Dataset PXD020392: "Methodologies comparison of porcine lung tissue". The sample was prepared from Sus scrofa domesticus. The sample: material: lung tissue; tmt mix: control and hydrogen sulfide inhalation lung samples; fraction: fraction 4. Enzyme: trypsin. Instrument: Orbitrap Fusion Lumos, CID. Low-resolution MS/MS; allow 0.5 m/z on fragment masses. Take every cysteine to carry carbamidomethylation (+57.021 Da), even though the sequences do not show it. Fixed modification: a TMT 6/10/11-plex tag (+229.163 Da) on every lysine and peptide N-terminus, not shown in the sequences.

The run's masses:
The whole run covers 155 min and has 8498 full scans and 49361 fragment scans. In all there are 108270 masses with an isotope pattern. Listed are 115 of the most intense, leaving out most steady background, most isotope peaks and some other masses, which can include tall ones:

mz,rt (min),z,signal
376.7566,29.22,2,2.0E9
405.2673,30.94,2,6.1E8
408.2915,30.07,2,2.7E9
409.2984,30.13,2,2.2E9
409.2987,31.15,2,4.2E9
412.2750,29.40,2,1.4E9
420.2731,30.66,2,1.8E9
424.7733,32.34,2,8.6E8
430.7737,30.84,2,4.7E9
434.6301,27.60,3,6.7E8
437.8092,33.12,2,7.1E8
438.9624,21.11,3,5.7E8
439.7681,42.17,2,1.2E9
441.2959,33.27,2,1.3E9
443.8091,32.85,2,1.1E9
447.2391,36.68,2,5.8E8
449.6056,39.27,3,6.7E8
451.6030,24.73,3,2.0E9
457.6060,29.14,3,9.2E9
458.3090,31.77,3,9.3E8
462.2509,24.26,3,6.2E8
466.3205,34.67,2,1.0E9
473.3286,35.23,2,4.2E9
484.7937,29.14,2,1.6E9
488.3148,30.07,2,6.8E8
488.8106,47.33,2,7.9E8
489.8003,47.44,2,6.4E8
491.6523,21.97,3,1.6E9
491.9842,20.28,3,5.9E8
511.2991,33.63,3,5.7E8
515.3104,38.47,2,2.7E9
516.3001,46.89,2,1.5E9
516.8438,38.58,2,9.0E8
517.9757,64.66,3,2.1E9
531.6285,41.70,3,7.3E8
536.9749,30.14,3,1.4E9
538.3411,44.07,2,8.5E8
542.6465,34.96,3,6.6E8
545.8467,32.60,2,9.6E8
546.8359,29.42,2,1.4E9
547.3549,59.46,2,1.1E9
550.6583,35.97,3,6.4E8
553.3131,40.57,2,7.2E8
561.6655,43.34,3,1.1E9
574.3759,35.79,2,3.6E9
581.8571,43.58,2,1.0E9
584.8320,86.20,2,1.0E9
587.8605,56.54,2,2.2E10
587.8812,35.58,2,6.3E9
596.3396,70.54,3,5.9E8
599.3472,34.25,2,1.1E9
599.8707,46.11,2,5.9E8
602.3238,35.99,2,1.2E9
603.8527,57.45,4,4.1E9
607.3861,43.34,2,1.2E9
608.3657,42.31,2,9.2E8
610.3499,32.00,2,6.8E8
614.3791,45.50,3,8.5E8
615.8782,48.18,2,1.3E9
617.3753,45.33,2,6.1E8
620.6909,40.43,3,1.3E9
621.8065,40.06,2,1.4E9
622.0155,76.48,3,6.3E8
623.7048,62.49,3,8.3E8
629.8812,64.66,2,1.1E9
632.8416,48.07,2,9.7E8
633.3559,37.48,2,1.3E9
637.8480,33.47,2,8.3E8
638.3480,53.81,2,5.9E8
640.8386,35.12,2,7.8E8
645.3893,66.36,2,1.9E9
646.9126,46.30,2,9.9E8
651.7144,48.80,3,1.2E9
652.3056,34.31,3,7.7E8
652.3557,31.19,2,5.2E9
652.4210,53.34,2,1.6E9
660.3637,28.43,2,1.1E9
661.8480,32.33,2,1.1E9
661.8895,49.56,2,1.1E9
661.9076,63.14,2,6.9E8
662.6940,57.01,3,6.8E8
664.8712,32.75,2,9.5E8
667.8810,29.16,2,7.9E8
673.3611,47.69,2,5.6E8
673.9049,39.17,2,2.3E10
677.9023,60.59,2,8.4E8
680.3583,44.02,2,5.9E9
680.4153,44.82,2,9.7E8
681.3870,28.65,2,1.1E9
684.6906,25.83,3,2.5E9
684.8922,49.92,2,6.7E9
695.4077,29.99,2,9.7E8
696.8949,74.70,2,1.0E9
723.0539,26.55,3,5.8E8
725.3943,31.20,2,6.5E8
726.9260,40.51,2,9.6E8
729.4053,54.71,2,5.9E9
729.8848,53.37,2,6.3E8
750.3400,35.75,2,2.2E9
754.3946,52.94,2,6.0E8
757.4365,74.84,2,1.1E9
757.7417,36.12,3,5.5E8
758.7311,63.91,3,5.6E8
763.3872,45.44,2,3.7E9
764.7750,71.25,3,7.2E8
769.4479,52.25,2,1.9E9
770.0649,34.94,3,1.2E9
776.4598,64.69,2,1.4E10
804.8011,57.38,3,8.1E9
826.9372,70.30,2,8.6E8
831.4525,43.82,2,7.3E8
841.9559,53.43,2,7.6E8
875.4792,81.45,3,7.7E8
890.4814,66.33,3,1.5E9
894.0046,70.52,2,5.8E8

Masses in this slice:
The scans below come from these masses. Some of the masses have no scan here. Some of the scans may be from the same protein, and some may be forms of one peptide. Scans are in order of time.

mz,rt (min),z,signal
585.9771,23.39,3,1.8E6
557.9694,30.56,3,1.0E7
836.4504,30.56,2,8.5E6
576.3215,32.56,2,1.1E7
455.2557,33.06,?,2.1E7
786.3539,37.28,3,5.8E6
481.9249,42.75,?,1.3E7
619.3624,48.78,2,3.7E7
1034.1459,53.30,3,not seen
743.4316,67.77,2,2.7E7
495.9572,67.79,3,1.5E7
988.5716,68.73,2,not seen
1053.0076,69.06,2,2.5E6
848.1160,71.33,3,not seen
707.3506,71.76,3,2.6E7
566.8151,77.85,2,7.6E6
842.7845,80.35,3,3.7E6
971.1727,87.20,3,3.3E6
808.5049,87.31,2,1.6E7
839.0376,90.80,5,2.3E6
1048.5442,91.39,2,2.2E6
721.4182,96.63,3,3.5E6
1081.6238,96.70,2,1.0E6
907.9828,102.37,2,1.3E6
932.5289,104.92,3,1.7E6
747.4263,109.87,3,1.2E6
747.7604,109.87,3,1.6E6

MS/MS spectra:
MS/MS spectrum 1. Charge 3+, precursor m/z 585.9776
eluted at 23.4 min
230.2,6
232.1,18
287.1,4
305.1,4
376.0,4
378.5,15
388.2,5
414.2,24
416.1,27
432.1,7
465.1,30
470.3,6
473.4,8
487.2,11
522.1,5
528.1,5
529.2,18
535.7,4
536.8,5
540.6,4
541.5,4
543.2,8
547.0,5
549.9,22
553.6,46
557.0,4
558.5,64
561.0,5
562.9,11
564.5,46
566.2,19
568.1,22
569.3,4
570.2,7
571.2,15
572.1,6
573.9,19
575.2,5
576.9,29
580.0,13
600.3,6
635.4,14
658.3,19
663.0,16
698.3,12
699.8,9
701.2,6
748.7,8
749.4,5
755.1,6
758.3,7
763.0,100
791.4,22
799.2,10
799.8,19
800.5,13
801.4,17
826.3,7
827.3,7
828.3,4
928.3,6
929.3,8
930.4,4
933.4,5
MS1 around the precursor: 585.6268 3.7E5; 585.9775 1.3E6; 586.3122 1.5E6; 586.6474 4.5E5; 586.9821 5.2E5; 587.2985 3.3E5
Fragment ions:
* 232.1 = y2
* 432.1 = y4
* 658.3 = y6
* 635.4 = y12²⁺
* 699.8 = y13²⁺
* 487.2 = b2
* 600.3 = b3
* 758.3 = b5
* 549.9 = b8²⁺
* 663.0 = b10²⁺
* 698.3 = b11²⁺
* 763.0 = b12²⁺
* 791.4 = b13²⁺
* 414.2 = y4-H2O
* 543.2 = y5-H2O
Top candidate: QELTGPSRPEAEGR - 0.99
Protein: Uncharacterized protein (A0A8D0ZJ17)

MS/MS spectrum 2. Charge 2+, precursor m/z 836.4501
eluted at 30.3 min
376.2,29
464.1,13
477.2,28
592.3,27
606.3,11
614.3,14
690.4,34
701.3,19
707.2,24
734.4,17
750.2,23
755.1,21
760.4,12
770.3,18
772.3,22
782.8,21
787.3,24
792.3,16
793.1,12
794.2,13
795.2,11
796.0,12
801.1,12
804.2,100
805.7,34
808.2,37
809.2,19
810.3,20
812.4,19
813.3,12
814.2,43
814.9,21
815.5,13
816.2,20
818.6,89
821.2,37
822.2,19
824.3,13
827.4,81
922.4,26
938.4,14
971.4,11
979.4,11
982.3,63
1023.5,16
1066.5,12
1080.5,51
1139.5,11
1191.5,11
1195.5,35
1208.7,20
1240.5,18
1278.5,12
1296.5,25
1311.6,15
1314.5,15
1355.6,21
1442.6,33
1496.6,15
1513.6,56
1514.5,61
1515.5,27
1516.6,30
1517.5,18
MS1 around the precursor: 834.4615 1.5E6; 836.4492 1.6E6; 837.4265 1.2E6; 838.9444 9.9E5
Fragment ions:
* 376.2 = y1
* 477.2 = y2
* 606.3 = y3
* 734.4 = y4
* 821.2 = y5
* 922.4 = y6
* 1023.5 = y7
* 1080.5 = y8
* 1355.6 = y10
* 464.1 = b2
* 592.3 = b3
* 750.2 = b5
* 938.4 = b7
* 1066.5 = b8
* 1195.5 = b9
* 1296.5 = b10
* 1191.5 = y9-NH3
* 1278.5 = b10-H2O
* 827.4 = prec-H2O²⁺
* 822.2 = y5 isotope
Top candidate: SFQGTTSQETK - 0.99
Protein: Microtubule-actin cross-linking factor 1 (A0A4X1VQE4)

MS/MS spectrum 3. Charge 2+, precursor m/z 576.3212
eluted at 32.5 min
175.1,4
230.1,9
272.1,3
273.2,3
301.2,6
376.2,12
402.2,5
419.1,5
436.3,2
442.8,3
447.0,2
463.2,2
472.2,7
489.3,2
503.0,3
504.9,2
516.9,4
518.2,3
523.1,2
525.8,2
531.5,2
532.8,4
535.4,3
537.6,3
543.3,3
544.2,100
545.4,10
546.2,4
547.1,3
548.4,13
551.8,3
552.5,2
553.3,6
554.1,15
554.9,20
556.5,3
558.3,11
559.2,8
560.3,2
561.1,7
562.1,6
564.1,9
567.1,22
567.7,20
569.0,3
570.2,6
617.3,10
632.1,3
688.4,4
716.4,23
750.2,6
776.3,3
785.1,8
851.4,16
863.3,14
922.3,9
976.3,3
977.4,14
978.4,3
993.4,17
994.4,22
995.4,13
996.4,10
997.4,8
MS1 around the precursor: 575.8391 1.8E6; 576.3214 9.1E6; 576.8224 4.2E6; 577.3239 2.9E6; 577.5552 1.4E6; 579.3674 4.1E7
Fragment ions:
* 175.1 = y1
* 436.3 = y3
* 535.4 = y4
* 750.2 = y6
* 376.2 = y6²⁺
* 851.4 = y7
* 301.2 = b1
* 402.2 = b2
* 617.3 = b4
* 716.4 = b5
* 863.3 = b6
* 977.4 = b7
* 272.1 = y2-NH3
* 419.1 = y3-NH3
* 518.2 = y4-NH3
* 688.4 = a5
* 567.1 = prec-H2O²⁺
* 978.4 = b7 isotope
Top candidate: ATTNVFNR - 0.99
Protein: Microtubule-actin cross-linking factor 1 (A0A4X1VQE4)

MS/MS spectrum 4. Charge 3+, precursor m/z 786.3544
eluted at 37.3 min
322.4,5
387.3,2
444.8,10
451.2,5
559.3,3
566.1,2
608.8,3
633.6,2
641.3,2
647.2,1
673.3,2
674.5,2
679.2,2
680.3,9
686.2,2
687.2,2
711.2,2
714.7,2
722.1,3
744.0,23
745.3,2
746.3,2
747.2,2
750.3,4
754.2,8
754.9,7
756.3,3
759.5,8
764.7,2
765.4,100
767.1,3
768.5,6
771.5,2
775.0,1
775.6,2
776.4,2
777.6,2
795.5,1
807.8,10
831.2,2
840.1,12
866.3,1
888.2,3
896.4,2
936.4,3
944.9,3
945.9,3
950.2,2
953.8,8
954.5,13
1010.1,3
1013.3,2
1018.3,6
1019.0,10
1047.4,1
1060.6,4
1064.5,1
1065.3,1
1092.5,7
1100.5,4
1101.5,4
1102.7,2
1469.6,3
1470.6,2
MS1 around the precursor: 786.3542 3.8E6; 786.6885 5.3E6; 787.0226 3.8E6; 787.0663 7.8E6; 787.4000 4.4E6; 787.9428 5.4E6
Fragment ions:
* 451.2 = y3
* 936.4 = y7
* 1064.5 = y8
* 1469.6 = y12
* 444.8 = b5²⁺
* 711.2 = b10²⁺
* 840.1 = b12²⁺
* 1092.5 = b16²⁺
* 756.3 = b4-NH3
* 944.9 = b14-H2O²⁺
* 1470.6 = y12 isotope
Top candidate: EREEDASSCQEQLDEFR - 0.99
Protein: Microtubule-actin cross-linking factor 1 (A0A4X1VQE4)

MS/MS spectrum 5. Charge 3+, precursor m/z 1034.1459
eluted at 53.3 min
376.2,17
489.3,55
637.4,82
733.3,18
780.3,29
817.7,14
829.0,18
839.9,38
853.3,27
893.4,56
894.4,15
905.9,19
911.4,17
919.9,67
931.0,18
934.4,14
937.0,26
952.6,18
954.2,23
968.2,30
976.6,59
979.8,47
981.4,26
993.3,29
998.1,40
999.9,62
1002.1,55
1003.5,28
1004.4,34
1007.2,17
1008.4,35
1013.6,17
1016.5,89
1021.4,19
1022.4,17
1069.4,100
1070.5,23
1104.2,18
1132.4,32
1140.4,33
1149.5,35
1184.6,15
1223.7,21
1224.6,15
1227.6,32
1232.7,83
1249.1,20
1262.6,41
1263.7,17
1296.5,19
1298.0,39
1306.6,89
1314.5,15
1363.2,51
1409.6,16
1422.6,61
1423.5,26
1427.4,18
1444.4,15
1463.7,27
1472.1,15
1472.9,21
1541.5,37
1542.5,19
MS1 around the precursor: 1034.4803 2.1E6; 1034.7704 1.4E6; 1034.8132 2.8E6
Fragment ions:
* 376.2 = y1
* 489.3 = y2
* 733.3 = y4
* 893.4 = y5
* 1021.4 = y6
* 1149.5 = y7
* 1262.6 = y8
* 1422.6 = y9
* 780.3 = y10²⁺
* 981.4 = y14²⁺
* 1016.5 = y15²⁺
* 1232.7 = y19²⁺
* 637.4 = b3
* 853.3 = b5
* 1069.4 = b7
* 1140.4 = b8
* 1227.6 = b9
* 1314.5 = b10
* 1541.5 = b12
* 839.9 = b13²⁺
* 919.9 = b14²⁺
* 976.6 = b15²⁺
* 1184.6 = b18²⁺
* 1249.1 = b19²⁺
* 1306.6 = b20²⁺
* 1363.2 = b21²⁺
* 1003.5 = y6-H2O
* 1223.7 = y19-H2O²⁺
* 1296.5 = b10-H2O
* 1409.6 = b11-H2O
* 894.4 = y5 isotope
* 1070.5 = b7 isotope
* 1263.7 = y8 isotope
* 1423.5 = y9 isotope
* 1542.5 = b12 isotope
Top candidate: EYDSETDASSLNHCLQQCEDLK - 0.99
Protein: Microtubule-actin cross-linking factor 1 (A0A4X1VQE4)

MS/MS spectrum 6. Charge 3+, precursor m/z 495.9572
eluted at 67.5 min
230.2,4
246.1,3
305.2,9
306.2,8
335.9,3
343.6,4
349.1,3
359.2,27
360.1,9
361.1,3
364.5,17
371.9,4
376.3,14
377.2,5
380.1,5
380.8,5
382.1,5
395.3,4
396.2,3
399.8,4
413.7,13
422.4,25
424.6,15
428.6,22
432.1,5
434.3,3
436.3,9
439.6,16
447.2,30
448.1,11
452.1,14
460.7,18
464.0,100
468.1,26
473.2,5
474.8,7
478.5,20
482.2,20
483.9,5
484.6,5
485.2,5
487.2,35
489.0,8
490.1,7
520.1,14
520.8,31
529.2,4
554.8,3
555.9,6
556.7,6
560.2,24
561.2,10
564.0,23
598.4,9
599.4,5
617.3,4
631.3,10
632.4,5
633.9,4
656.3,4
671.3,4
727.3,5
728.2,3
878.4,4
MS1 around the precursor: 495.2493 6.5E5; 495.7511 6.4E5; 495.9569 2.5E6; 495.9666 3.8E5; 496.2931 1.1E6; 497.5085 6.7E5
Fragment ions:
* 246.1 = y2
* 447.2 = y4
* 560.2 = y5
* 631.3 = y6
* 485.2 = b3
* 598.4 = b4
* 727.3 = b5
* 428.6 = b6²⁺
* 464.0 = b7²⁺
* 520.8 = b8²⁺
* 564.0 = b9²⁺
* 448.1 = y4 isotope
* 561.2 = y5 isotope
* 632.4 = y6 isotope
Top candidate: AALLEQALSNAR - 0.90
Protein: Microtubule-actin cross-linking factor 1 (A0A4X1VQE4)

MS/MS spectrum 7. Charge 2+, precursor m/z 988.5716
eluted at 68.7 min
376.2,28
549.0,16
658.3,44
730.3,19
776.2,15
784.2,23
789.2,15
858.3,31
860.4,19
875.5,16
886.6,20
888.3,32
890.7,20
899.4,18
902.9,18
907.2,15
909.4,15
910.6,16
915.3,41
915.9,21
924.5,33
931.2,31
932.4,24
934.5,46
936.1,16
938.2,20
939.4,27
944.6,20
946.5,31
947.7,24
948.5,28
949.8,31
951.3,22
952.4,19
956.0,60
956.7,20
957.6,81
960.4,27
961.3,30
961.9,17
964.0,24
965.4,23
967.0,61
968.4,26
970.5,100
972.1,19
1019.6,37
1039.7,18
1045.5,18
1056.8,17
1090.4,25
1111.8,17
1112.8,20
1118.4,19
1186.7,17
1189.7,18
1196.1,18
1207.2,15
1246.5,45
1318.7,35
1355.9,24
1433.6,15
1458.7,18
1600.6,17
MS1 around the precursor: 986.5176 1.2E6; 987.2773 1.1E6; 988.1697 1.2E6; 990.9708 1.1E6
Fragment ions:
* 376.2 = y1
* 730.3 = y5
* 1019.6 = y8
* 1118.4 = y9
* 1189.7 = y10
* 1318.7 = y11
* 1433.6 = y12
* 658.3 = b4
* 858.3 = b6
* 957.6 = b7
* 1246.5 = b10
* 1458.7 = b12
* 939.4 = b7-H2O
Top candidate: LTVDEAVSSDLVAAK - 0.99
Protein: Microtubule-actin cross-linking factor 1 (A0A4X1VQE4)

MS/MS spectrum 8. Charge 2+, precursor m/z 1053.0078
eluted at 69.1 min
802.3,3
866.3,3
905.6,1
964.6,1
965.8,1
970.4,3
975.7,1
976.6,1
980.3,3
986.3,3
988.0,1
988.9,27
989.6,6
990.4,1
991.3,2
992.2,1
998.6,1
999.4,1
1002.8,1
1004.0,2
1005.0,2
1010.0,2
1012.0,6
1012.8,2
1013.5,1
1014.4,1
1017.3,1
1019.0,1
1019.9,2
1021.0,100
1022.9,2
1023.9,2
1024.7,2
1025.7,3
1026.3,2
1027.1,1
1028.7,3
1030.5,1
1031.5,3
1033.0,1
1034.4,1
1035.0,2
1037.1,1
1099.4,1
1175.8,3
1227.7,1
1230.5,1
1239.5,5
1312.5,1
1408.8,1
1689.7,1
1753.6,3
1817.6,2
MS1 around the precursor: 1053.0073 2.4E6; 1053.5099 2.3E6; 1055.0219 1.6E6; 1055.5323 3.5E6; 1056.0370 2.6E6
Fragment ions:
* 1239.5 = y10
* 866.3 = b6
* 1817.6 = b14
Top candidate: M[+15.9949]LSSSDAITQEFM[+15.9949]DLR - 0.60; or something else - 0.40
Protein: Microtubule-actin cross-linking factor 1 (A0A4X1VQE4), if the peptide is right

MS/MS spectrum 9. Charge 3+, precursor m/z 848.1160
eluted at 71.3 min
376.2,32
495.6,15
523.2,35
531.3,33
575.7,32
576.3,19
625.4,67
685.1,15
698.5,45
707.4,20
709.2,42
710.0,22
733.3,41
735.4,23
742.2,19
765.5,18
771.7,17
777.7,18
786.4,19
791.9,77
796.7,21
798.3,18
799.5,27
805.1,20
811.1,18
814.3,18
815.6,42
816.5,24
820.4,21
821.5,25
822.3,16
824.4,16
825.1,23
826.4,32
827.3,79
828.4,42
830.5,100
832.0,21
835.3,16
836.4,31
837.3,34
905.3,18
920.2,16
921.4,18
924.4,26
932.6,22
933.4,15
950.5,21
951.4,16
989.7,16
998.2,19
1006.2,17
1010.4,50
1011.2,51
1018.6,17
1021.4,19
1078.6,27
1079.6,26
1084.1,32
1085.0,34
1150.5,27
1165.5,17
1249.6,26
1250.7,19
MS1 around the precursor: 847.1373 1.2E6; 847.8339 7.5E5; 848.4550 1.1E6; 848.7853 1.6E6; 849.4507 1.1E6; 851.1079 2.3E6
Fragment ions:
* 376.2 = y1
* 523.2 = y2
* 709.2 = y3
* 837.3 = y4
* 950.5 = y5
* 1078.6 = y6
* 1165.5 = y7
* 921.4 = b6
* 1150.5 = b9
* 575.7 = b9²⁺
* 1249.6 = b10
* 625.4 = b10²⁺
* 733.3 = b12²⁺
* 1010.4 = b16²⁺
* 1084.1 = b17²⁺
* 820.4 = y4-NH3
* 951.4 = y5 isotope
* 1250.7 = b10 isotope
Top candidate: QTVEAYSAAVQSQLQWM[+15.9949]K - 0.99
Protein: Microtubule-actin cross-linking factor 1 (A0A4X1VQE4)

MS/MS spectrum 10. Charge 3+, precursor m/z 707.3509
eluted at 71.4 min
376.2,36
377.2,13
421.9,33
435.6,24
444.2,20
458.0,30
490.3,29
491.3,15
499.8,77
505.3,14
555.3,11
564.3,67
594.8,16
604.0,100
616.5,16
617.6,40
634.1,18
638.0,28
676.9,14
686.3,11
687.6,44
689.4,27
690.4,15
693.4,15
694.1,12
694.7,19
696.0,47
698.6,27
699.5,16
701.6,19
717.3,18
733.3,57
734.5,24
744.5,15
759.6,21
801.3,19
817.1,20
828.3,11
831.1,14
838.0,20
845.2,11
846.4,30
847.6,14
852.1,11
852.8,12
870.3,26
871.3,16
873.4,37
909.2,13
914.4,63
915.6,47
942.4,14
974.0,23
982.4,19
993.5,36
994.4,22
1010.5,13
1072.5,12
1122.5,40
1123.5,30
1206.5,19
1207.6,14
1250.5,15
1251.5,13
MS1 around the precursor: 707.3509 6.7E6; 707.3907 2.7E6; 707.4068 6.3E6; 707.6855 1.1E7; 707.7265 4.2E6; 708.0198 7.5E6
Fragment ions:
* 717.3 = y5
* 846.4 = y6
* 993.5 = y7
* 1122.5 = y8
* 1250.5 = y9
* 490.3 = b2
* 733.3 = b4
* 870.3 = b5
* 435.6 = b5²⁺
* 499.8 = b6²⁺
* 564.3 = b7²⁺
* 638.0 = b8²⁺
* 759.6 = b10²⁺
* 909.2 = b12²⁺
* 828.3 = y6-H2O
* 555.3 = b7-H2O²⁺
* 693.4 = b9-H2O²⁺
* 701.6 = prec-H2O³⁺
* 734.5 = b4 isotope
* 871.3 = b5 isotope
* 994.4 = y7 isotope
* 1123.5 = y8 isotope
* 1251.5 = y9 isotope
Top candidate: FLQDHQEFENWLER - 0.99
Protein: Microtubule-actin cross-linking factor 1 (A0A4X1VQE4)

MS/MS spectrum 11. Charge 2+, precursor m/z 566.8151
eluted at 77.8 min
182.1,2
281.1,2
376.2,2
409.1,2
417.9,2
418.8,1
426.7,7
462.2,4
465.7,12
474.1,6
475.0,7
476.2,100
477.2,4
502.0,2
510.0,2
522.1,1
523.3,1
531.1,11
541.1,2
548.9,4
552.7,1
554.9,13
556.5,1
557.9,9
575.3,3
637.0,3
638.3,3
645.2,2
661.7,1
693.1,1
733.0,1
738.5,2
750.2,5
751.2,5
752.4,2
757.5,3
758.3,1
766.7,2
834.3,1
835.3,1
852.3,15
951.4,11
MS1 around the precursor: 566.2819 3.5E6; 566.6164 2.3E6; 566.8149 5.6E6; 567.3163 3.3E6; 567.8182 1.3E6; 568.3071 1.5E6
Fragment ions:
* 182.1 = y1
* 476.2 = b2
* 575.3 = b3
* 738.5 = b4
* 852.3 = b5
* 951.4 = b6
* 557.9 = prec-H2O²⁺
* 477.2 = b2 isotope
Top candidate: FVVYNVY - 0.95
Protein: Sorting nexin-27 (A0A8D1RZA6)

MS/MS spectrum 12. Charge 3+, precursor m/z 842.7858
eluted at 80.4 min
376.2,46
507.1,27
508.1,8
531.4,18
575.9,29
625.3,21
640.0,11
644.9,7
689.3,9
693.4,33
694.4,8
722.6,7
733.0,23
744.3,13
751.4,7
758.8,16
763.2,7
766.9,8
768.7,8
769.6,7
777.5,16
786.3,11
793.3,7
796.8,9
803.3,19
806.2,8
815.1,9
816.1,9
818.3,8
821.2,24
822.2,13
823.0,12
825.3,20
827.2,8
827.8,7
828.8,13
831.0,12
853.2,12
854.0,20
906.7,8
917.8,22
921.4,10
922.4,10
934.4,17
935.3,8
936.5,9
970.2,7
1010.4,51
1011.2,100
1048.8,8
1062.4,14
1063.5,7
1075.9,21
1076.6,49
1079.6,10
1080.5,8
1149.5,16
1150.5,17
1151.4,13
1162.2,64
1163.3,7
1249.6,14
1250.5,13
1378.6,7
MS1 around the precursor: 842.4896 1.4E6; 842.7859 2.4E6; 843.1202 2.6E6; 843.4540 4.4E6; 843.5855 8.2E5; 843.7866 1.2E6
Relative to scan 9, the neutral mass is about 15.99 Da lighter. The peaks in common include scan 9's b6, b9, b9²⁺, b10, b10²⁺, b12²⁺, b16²⁺ and y1. Moved by the same mass: that scan's y2 to 507.1, y3 to 693.4, y4 to 821.2, y5 to 934.4, y6 to 1062.4.
Fragment ions:
* 376.2 = y1
* 507.1 = y2
* 693.4 = y3
* 821.2 = y4
* 934.4 = y5
* 1062.4 = y6
* 1149.5 = y7
* 921.4 = b6
* 1079.6 = b8
* 1150.5 = b9
* 575.9 = b9²⁺
* 1249.6 = b10
* 625.3 = b10²⁺
* 733.0 = b12²⁺
* 796.8 = b13²⁺
* 853.2 = b14²⁺
* 917.8 = b15²⁺
* 1010.4 = b16²⁺
* 689.3 = b11²⁺ or y9²⁺
* 803.3 = y12²⁺ or y4-H2O
* 1075.9 = b17²⁺ or y17-H2O²⁺
* 508.1 = y2 isotope
* 694.4 = y3 isotope
* 822.2 = y4 isotope
* 935.3 = y5 isotope
* 1063.5 = y6 isotope
* 1080.5 = b8 isotope
* 1151.4 = b9 isotope
* 1250.5 = b10 isotope
Top candidate: QTVEAYSAAVQSQLQWMK - 0.99
Protein: Microtubule-actin cross-linking factor 1 (A0A4X1VQE4)

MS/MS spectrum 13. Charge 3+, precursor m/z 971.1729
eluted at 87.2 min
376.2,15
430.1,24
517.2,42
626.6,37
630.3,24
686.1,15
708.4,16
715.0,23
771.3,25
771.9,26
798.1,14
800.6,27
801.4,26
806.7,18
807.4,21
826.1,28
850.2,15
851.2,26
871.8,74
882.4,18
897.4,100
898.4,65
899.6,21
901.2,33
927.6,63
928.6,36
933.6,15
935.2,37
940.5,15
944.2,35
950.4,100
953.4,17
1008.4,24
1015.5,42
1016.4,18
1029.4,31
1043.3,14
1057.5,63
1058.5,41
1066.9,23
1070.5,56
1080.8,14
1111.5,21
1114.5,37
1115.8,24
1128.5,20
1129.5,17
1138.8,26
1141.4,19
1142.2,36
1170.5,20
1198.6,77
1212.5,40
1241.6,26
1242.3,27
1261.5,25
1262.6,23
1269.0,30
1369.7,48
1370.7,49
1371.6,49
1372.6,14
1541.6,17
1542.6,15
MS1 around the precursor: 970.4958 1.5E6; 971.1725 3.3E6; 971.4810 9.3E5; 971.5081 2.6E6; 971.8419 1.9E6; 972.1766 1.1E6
Fragment ions:
* 430.1 = y4
* 517.2 = y5
* 630.3 = y6
* 897.4 = y9
* 1057.5 = y10
* 1170.5 = y11
* 1370.7 = y13
* 686.1 = y13²⁺
* 1015.5 = b8
* 1128.5 = b9
* 1371.6 = b12
* 715.0 = b13²⁺
* 1541.6 = b14
* 807.4 = b15²⁺
* 871.8 = b16²⁺
* 1008.4 = b18²⁺
* 1198.6 = b22²⁺
* 1241.6 = b23²⁺
* 1111.5 = b9-NH3
* 771.3 = b14²⁺ or y15²⁺
* 798.1 = b15-H2O²⁺ or y16-NH3²⁺
* 898.4 = y9 isotope
* 1016.4 = b8 isotope
* 1058.5 = y10 isotope
* 1129.5 = b9 isotope
* 1372.6 = b12 isotope
* 1542.6 = b14 isotope
Top candidate: ELDLGSNGLGDAGIAELCPGLLSPASR - 0.90
Protein: Ribonuclease inhibitor (RNH1, P10775)

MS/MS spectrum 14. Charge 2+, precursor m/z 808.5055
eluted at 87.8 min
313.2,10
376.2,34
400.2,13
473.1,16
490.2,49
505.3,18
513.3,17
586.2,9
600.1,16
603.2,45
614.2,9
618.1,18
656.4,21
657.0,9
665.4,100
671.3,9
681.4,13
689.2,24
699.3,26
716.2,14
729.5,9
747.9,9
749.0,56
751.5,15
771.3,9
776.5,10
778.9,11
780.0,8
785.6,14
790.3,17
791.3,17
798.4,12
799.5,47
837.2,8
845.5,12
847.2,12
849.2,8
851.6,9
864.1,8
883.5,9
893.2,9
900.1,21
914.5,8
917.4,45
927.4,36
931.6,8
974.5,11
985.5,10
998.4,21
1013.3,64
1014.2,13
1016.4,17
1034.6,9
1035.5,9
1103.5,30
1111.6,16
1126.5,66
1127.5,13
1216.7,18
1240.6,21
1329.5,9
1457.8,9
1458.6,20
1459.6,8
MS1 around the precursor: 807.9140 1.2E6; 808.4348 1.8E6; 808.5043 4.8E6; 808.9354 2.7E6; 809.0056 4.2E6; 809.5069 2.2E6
Fragment ions:
* 376.2 = y1
* 505.3 = y2
* 618.1 = y3
* 689.2 = y4
* 917.4 = y6
* 1016.4 = y7
* 1103.5 = y8
* 1216.7 = y9
* 665.4 = y10²⁺
* 400.2 = b2
* 513.3 = b3
* 699.3 = b5
* 798.4 = b6
* 927.4 = b7
* 998.4 = b8
* 1111.6 = b9
* 1240.6 = b10
* 671.3 = y4-H2O
* 681.4 = b5-H2O
* 799.5 = prec-H2O²⁺
Top candidate: GLLSVVEAIEK - 0.99
Protein: Microtubule-actin cross-linking factor 1 (A0A4X1VQE4)

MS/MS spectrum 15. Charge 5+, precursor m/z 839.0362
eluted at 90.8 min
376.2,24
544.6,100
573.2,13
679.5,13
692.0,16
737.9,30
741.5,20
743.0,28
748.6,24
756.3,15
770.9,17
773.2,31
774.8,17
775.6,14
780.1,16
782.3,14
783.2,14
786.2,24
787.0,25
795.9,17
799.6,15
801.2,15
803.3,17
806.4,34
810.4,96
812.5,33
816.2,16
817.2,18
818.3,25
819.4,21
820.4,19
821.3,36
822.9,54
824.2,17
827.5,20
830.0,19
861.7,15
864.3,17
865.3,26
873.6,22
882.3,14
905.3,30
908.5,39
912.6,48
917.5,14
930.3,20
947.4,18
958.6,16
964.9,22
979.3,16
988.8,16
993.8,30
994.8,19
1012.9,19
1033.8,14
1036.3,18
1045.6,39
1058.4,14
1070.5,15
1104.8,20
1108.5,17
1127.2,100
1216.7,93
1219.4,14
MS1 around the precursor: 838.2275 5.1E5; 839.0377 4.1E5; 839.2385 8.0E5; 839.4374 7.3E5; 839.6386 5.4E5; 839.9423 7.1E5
Fragment ions:
* 376.2 = y1
* 544.6 = y3
* 743.0 = y11²⁺
* 917.5 = y14²⁺
* 993.8 = b13²⁺
Top candidate: ATAELIWLNEKEEEELAYDWSDNNPNIPAK via the M+1 peak - 0.35; or something else - 0.65
Protein: Microtubule-actin cross-linking factor 1 (A0A4X1VQE4), if the peptide is right

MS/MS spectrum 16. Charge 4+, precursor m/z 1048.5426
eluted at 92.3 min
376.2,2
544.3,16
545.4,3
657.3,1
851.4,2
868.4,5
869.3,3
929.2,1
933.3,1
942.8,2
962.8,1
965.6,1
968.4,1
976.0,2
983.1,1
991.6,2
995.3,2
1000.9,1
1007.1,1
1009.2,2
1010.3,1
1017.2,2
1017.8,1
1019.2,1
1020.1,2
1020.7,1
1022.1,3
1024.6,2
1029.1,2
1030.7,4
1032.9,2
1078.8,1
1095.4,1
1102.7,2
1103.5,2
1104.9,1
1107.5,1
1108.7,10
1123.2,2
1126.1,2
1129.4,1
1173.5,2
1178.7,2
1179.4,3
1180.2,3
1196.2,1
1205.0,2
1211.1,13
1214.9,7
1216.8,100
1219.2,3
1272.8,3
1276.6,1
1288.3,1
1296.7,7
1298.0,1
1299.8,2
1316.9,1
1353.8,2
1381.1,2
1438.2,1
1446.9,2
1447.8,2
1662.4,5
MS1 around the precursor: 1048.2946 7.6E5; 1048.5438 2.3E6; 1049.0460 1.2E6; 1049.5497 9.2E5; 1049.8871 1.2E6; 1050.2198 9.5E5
Fragment ions:
* 544.3 = y3
* 868.4 = y6
* 1123.2 = b15²⁺
* 1296.7 = b18²⁺
* 1662.4 = b24²⁺
* 1108.7 = b24³⁺
* 1216.8 = b27³⁺
* 1353.8 = b10-H2O
* 545.4 = y3 isotope
* 869.3 = y6 isotope
Top candidate: ATAELIWLN[+0.9840]EKEEEELAYDWSDNNPNIPAK - 0.30; or ATAELIWLNEKEEEELAYDWSDNNPNIPAK via the M+1 peak - 0.30; or ATAELIWLNEKEEEELAYDWSDNN[+0.9840]PNIPAK - 0.10; or ATAELIWLNEKEEEELAYDWSDN[+0.9840]NPNIPAK - 0.10; or something else - 0.20
Protein: Microtubule-actin cross-linking factor 1 (A0A4X1VQE4), if the peptide is right

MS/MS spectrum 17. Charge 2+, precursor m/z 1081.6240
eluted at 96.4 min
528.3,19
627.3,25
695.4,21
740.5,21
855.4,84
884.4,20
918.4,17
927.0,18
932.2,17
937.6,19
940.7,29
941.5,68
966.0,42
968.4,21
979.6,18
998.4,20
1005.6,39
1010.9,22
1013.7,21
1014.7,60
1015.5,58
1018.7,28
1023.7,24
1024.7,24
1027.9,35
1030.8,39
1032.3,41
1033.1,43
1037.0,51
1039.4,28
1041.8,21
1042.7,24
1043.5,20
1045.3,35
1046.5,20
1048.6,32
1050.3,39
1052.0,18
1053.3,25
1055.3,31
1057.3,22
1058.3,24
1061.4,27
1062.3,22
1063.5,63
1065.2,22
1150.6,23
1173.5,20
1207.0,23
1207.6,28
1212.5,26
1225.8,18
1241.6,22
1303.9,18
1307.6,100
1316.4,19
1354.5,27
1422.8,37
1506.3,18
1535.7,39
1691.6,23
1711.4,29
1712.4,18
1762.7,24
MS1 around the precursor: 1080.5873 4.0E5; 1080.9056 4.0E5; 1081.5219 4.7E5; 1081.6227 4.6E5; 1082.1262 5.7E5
Fragment ions:
* 695.4 = y5
* 937.6 = y7
* 1307.6 = y11
* 1422.8 = y12
* 1535.7 = y13
* 1762.7 = y16
* 528.3 = b4
* 627.3 = b5
* 740.5 = b6
* 855.4 = b7
* 968.4 = b8
* 1225.8 = b11
* 1354.5 = b12
* 1207.6 = b11-H2O
Top candidate: AVAGVIDLGTVEIFPIYR - 0.99
Protein: Microtubule-actin cross-linking factor 1 (A0A4X1VQE4)

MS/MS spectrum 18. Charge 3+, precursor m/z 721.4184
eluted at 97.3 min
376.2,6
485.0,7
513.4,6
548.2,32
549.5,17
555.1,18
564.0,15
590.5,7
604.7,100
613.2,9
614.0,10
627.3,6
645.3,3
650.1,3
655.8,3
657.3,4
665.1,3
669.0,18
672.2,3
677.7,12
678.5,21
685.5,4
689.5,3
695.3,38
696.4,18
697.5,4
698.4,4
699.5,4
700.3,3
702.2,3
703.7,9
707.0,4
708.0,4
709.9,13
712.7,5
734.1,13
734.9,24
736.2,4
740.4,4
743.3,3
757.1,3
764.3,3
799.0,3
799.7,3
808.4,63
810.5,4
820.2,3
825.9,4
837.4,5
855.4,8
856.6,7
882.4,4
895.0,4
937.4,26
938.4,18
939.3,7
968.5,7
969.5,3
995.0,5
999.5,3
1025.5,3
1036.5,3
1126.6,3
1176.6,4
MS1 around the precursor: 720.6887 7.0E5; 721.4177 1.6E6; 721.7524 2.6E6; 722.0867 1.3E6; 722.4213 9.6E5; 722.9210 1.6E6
The same neutral mass as scan 17, in a different charge state. Recurring here: scan 17's b5, b6, b7, b8, y5 and y7.
Fragment ions:
* 548.2 = y4
* 695.3 = y5
* 808.4 = y6
* 937.4 = y7
* 1036.5 = y8
* 627.3 = b5
* 740.4 = b6
* 855.4 = b7
* 968.5 = b8
* 1025.5 = b9
* 513.4 = b9²⁺
* 1126.6 = b10
* 564.0 = b10²⁺
* 613.2 = b11²⁺
* 677.7 = b12²⁺
* 734.9 = b13²⁺
* 604.7 = b11-H2O²⁺
* 669.0 = b12-H2O²⁺
* 696.4 = y5 isotope
* 938.4 = y7 isotope
* 969.5 = b8 isotope
Top candidate: AVAGVIDLGTVEIFPIYR - 0.99
Protein: Microtubule-actin cross-linking factor 1 (A0A4X1VQE4)

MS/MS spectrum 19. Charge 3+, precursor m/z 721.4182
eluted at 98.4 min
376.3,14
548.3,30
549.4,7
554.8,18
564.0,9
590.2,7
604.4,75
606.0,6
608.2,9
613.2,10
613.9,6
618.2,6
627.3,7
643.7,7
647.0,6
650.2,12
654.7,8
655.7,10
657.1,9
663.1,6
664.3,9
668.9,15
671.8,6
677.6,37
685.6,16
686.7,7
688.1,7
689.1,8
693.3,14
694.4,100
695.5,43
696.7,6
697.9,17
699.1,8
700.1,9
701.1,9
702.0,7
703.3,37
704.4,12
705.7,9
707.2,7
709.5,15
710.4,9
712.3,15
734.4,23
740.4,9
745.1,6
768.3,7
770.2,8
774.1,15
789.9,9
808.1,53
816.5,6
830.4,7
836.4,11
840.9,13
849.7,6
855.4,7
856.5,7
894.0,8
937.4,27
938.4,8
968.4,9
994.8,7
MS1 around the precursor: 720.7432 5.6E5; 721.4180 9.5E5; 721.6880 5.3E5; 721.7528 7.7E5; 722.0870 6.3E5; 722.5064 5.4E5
The same precursor as scan 18. Recurring here: that scan's b7, b8, b10²⁺, b11²⁺, b12²⁺, b13²⁺, y4 and y7.
Fragment ions:
* 548.3 = y4
* 937.4 = y7
* 654.7 = y11²⁺
* 768.3 = y13²⁺
* 627.3 = b5
* 740.4 = b6
* 855.4 = b7
* 968.4 = b8
* 564.0 = b10²⁺
* 613.2 = b11²⁺
* 677.6 = b12²⁺
* 734.4 = b13²⁺
* 808.1 = b14²⁺
* 856.5 = b15²⁺
* 554.8 = b10-H2O²⁺
* 604.4 = b11-H2O²⁺
* 668.9 = b12-H2O²⁺
* 712.3 = y12²⁺ or a6
* 549.4 = y4 isotope
* 938.4 = y7 isotope
Top candidate: AVAGVIDLGTVEIFPIYR - 0.90
Protein: Microtubule-actin cross-linking factor 1 (A0A4X1VQE4)

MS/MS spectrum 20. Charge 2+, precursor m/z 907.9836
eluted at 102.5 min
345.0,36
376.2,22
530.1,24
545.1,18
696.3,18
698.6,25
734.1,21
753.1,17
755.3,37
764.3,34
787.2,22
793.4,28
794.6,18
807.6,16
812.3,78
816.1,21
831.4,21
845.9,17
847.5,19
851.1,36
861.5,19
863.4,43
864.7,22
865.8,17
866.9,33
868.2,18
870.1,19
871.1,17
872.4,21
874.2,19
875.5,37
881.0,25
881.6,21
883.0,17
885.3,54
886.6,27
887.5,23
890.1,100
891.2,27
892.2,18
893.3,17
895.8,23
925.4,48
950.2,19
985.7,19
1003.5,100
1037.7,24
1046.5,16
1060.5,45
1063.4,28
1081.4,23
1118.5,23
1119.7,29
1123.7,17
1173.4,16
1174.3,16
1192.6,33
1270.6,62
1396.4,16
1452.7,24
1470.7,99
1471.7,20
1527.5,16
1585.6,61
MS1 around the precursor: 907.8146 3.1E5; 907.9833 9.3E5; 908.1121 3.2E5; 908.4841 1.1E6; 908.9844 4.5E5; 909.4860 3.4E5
Fragment ions:
* 345.0 = y3
* 545.1 = y5
* 755.3 = y7
* 812.3 = y8
* 925.4 = y9
* 1081.4 = y11
* 1003.5 = b7
* 1060.5 = b8
* 1270.6 = b10
* 1470.7 = b12
* 1585.6 = b13
* 1063.4 = y11-H2O
* 872.4 = b6-H2O
* 1452.7 = b12-H2O
* 1471.7 = b12 isotope
Top candidate: ELMMGVLGPLSIDPN - 0.99
Protein: Microtubule-actin cross-linking factor 1 (A0A4X1VQE4)

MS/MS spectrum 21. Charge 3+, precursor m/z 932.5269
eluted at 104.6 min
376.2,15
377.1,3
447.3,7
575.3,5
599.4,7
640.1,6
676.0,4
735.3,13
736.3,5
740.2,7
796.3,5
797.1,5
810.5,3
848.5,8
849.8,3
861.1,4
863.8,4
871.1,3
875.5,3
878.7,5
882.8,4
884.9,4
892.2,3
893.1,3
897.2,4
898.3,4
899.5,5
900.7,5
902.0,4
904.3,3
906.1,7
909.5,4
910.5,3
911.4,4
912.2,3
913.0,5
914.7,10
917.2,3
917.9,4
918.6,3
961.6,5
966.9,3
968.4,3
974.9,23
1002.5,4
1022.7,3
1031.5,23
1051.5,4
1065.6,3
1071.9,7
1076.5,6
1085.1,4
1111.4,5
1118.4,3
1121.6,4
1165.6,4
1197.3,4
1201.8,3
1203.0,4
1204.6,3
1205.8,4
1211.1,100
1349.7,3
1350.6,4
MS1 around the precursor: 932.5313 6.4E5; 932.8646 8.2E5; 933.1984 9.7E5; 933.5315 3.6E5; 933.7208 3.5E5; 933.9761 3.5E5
Fragment ions:
* 376.2 = y1
* 447.3 = y2
* 575.3 = y3
* 735.3 = y4
* 848.5 = y5
* 961.6 = y6
* 1076.5 = y7
* 1204.6 = y8
* 599.4 = b3
* 1051.5 = b7
* 1165.6 = b8
* 1349.7 = b10
* 974.9 = b15²⁺
* 1031.5 = b16²⁺
* 1211.1 = b19²⁺
* 377.1 = y1 isotope
* 736.3 = y4 isotope
Top candidate: QIQPLELNLAELQDLLCQAK - 0.99
Protein: Microtubule-actin cross-linking factor 1 (A0A4X1VQE4)

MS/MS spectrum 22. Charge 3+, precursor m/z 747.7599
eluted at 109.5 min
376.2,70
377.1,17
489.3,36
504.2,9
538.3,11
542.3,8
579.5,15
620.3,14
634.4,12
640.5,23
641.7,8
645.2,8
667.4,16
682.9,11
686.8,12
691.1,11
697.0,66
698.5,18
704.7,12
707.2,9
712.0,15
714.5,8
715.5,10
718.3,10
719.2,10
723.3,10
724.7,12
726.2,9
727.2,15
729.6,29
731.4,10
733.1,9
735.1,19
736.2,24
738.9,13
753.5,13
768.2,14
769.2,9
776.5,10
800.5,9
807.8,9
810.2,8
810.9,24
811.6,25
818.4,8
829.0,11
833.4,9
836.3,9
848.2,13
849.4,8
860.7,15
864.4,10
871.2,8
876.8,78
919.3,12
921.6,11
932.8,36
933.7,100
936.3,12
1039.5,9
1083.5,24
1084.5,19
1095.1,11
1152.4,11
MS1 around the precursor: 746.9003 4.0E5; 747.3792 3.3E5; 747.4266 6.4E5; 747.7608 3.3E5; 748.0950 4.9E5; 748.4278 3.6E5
Fragment ions:
* 376.2 = y1
* 489.3 = y2
* 620.3 = y3
* 579.5 = y8²⁺
* 936.3 = b6
* 1083.5 = b7
* 542.3 = b7²⁺
* 640.5 = b9²⁺
* 697.0 = b10²⁺
* 753.5 = b11²⁺
* 810.9 = b12²⁺
* 876.8 = b13²⁺
* 932.8 = b14²⁺
* 718.3 = y4-NH3
* 377.1 = y1 isotope
* 1084.5 = b7 isotope
Top candidate: EIVDSYFPVILDMIK via the M+1 peak - 0.99
Protein: Prosaposin (A0A8D1VTM6)

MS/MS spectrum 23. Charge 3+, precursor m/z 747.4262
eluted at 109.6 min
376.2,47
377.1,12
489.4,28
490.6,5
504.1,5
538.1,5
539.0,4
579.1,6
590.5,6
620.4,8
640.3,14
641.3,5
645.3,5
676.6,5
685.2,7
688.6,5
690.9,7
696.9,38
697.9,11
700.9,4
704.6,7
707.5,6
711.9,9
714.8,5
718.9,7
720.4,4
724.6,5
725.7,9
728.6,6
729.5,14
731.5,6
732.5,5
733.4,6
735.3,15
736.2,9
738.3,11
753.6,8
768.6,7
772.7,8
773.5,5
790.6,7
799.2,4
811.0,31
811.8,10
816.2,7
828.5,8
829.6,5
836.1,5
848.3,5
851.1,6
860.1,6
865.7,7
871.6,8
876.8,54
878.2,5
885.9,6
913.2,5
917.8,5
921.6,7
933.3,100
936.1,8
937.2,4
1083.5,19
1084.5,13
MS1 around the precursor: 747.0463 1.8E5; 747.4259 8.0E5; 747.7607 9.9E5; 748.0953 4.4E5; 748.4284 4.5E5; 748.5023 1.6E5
Fragment ions:
* 376.2 = y1
* 489.4 = y2
* 620.4 = y3
* 735.3 = y4
* 1083.5 = b7
* 640.3 = b9²⁺
* 696.9 = b10²⁺
* 811.0 = b12²⁺
* 876.8 = b13²⁺
* 933.3 = b14²⁺
* 377.1 = y1 isotope
* 736.2 = y4 isotope
* 1084.5 = b7 isotope
Top candidate: EIVDSYFPVILDMIK - 0.99
Protein: Prosaposin (A0A8D1VTM6)

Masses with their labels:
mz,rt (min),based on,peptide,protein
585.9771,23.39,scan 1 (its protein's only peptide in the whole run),QELTGPSRPEAEGR,Uncharacterized protein (A0A8D0ZJ17) (rests on one peptide)
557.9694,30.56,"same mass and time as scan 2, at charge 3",SFQGTTSQETK,Microtubule-actin cross-linking factor 1 (A0A4X1VQE4)
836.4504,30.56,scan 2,SFQGTTSQETK,Microtubule-actin cross-linking factor 1 (A0A4X1VQE4)
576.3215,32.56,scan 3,ATTNVFNR,Microtubule-actin cross-linking factor 1 (A0A4X1VQE4)
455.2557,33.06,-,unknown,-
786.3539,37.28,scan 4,EREEDASSCQEQLDEFR,Microtubule-actin cross-linking factor 1 (A0A4X1VQE4)
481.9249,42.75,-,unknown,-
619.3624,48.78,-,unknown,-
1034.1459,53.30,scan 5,EYDSETDASSLNHCLQQCEDLK,Microtubule-actin cross-linking factor 1 (A0A4X1VQE4)
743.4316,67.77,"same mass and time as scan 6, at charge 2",AALLEQALSNAR,Microtubule-actin cross-linking factor 1 (A0A4X1VQE4)
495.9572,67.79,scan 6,AALLEQALSNAR,Microtubule-actin cross-linking factor 1 (A0A4X1VQE4)
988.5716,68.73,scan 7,LTVDEAVSSDLVAAK,Microtubule-actin cross-linking factor 1 (A0A4X1VQE4)
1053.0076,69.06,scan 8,M[+15.9949]LSSSDAITQEFM[+15.9949]DLR (uncertain),"Microtubule-actin cross-linking factor 1 (A0A4X1VQE4), if the peptide is right"
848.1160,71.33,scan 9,QTVEAYSAAVQSQLQWM[+15.9949]K,Microtubule-actin cross-linking factor 1 (A0A4X1VQE4)
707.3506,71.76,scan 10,FLQDHQEFENWLER,Microtubule-actin cross-linking factor 1 (A0A4X1VQE4)
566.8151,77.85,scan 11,FVVYNVY,Sorting nexin-27 (A0A8D1RZA6)
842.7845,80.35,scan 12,QTVEAYSAAVQSQLQWMK,Microtubule-actin cross-linking factor 1 (A0A4X1VQE4)
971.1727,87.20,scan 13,ELDLGSNGLGDAGIAELCPGLLSPASR,RNH1
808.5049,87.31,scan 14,GLLSVVEAIEK,Microtubule-actin cross-linking factor 1 (A0A4X1VQE4)
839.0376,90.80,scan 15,ATAELIWLNEKEEEELAYDWSDNNPNIPAK via the M+1 peak (only a guess),"Microtubule-actin cross-linking factor 1 (A0A4X1VQE4), if the peptide is right"
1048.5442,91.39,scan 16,ATAELIWLN[+0.9840]EKEEEELAYDWSDNNPNIPAK (only a guess),"Microtubule-actin cross-linking factor 1 (A0A4X1VQE4), if the peptide is right"
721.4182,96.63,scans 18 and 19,AVAGVIDLGTVEIFPIYR,Microtubule-actin cross-linking factor 1 (A0A4X1VQE4)
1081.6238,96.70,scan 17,AVAGVIDLGTVEIFPIYR,Microtubule-actin cross-linking factor 1 (A0A4X1VQE4)
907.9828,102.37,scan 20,ELMMGVLGPLSIDPN,Microtubule-actin cross-linking factor 1 (A0A4X1VQE4)
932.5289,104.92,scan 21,QIQPLELNLAELQDLLCQAK,Microtubule-actin cross-linking factor 1 (A0A4X1VQE4)
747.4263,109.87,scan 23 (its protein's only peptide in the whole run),EIVDSYFPVILDMIK,Prosaposin (A0A8D1VTM6) (rests on one peptide)
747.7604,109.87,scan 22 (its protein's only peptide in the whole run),EIVDSYFPVILDMIK via the M+1 peak,Prosaposin (A0A8D1VTM6) (rests on one peptide)

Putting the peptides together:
- Scans 2, 3, 4, 5, 6, 7, 9, 10, 12, 14, 17, 18, 19, 20 and 21: 12 peptides of Microtubule-actin cross-linking factor 1 (A0A4X1VQE4). These scans cover residues 703-720, 1495-1512, 1583-1593, 1775-1789, 3081-3091, 3275-3282, 3308-3327, 3431-3452, 3797-3810, 4227-4243, 4507-4521 and 5464-5475 of its 7450 residues. Scans 8, 15 and 16 may belong here too.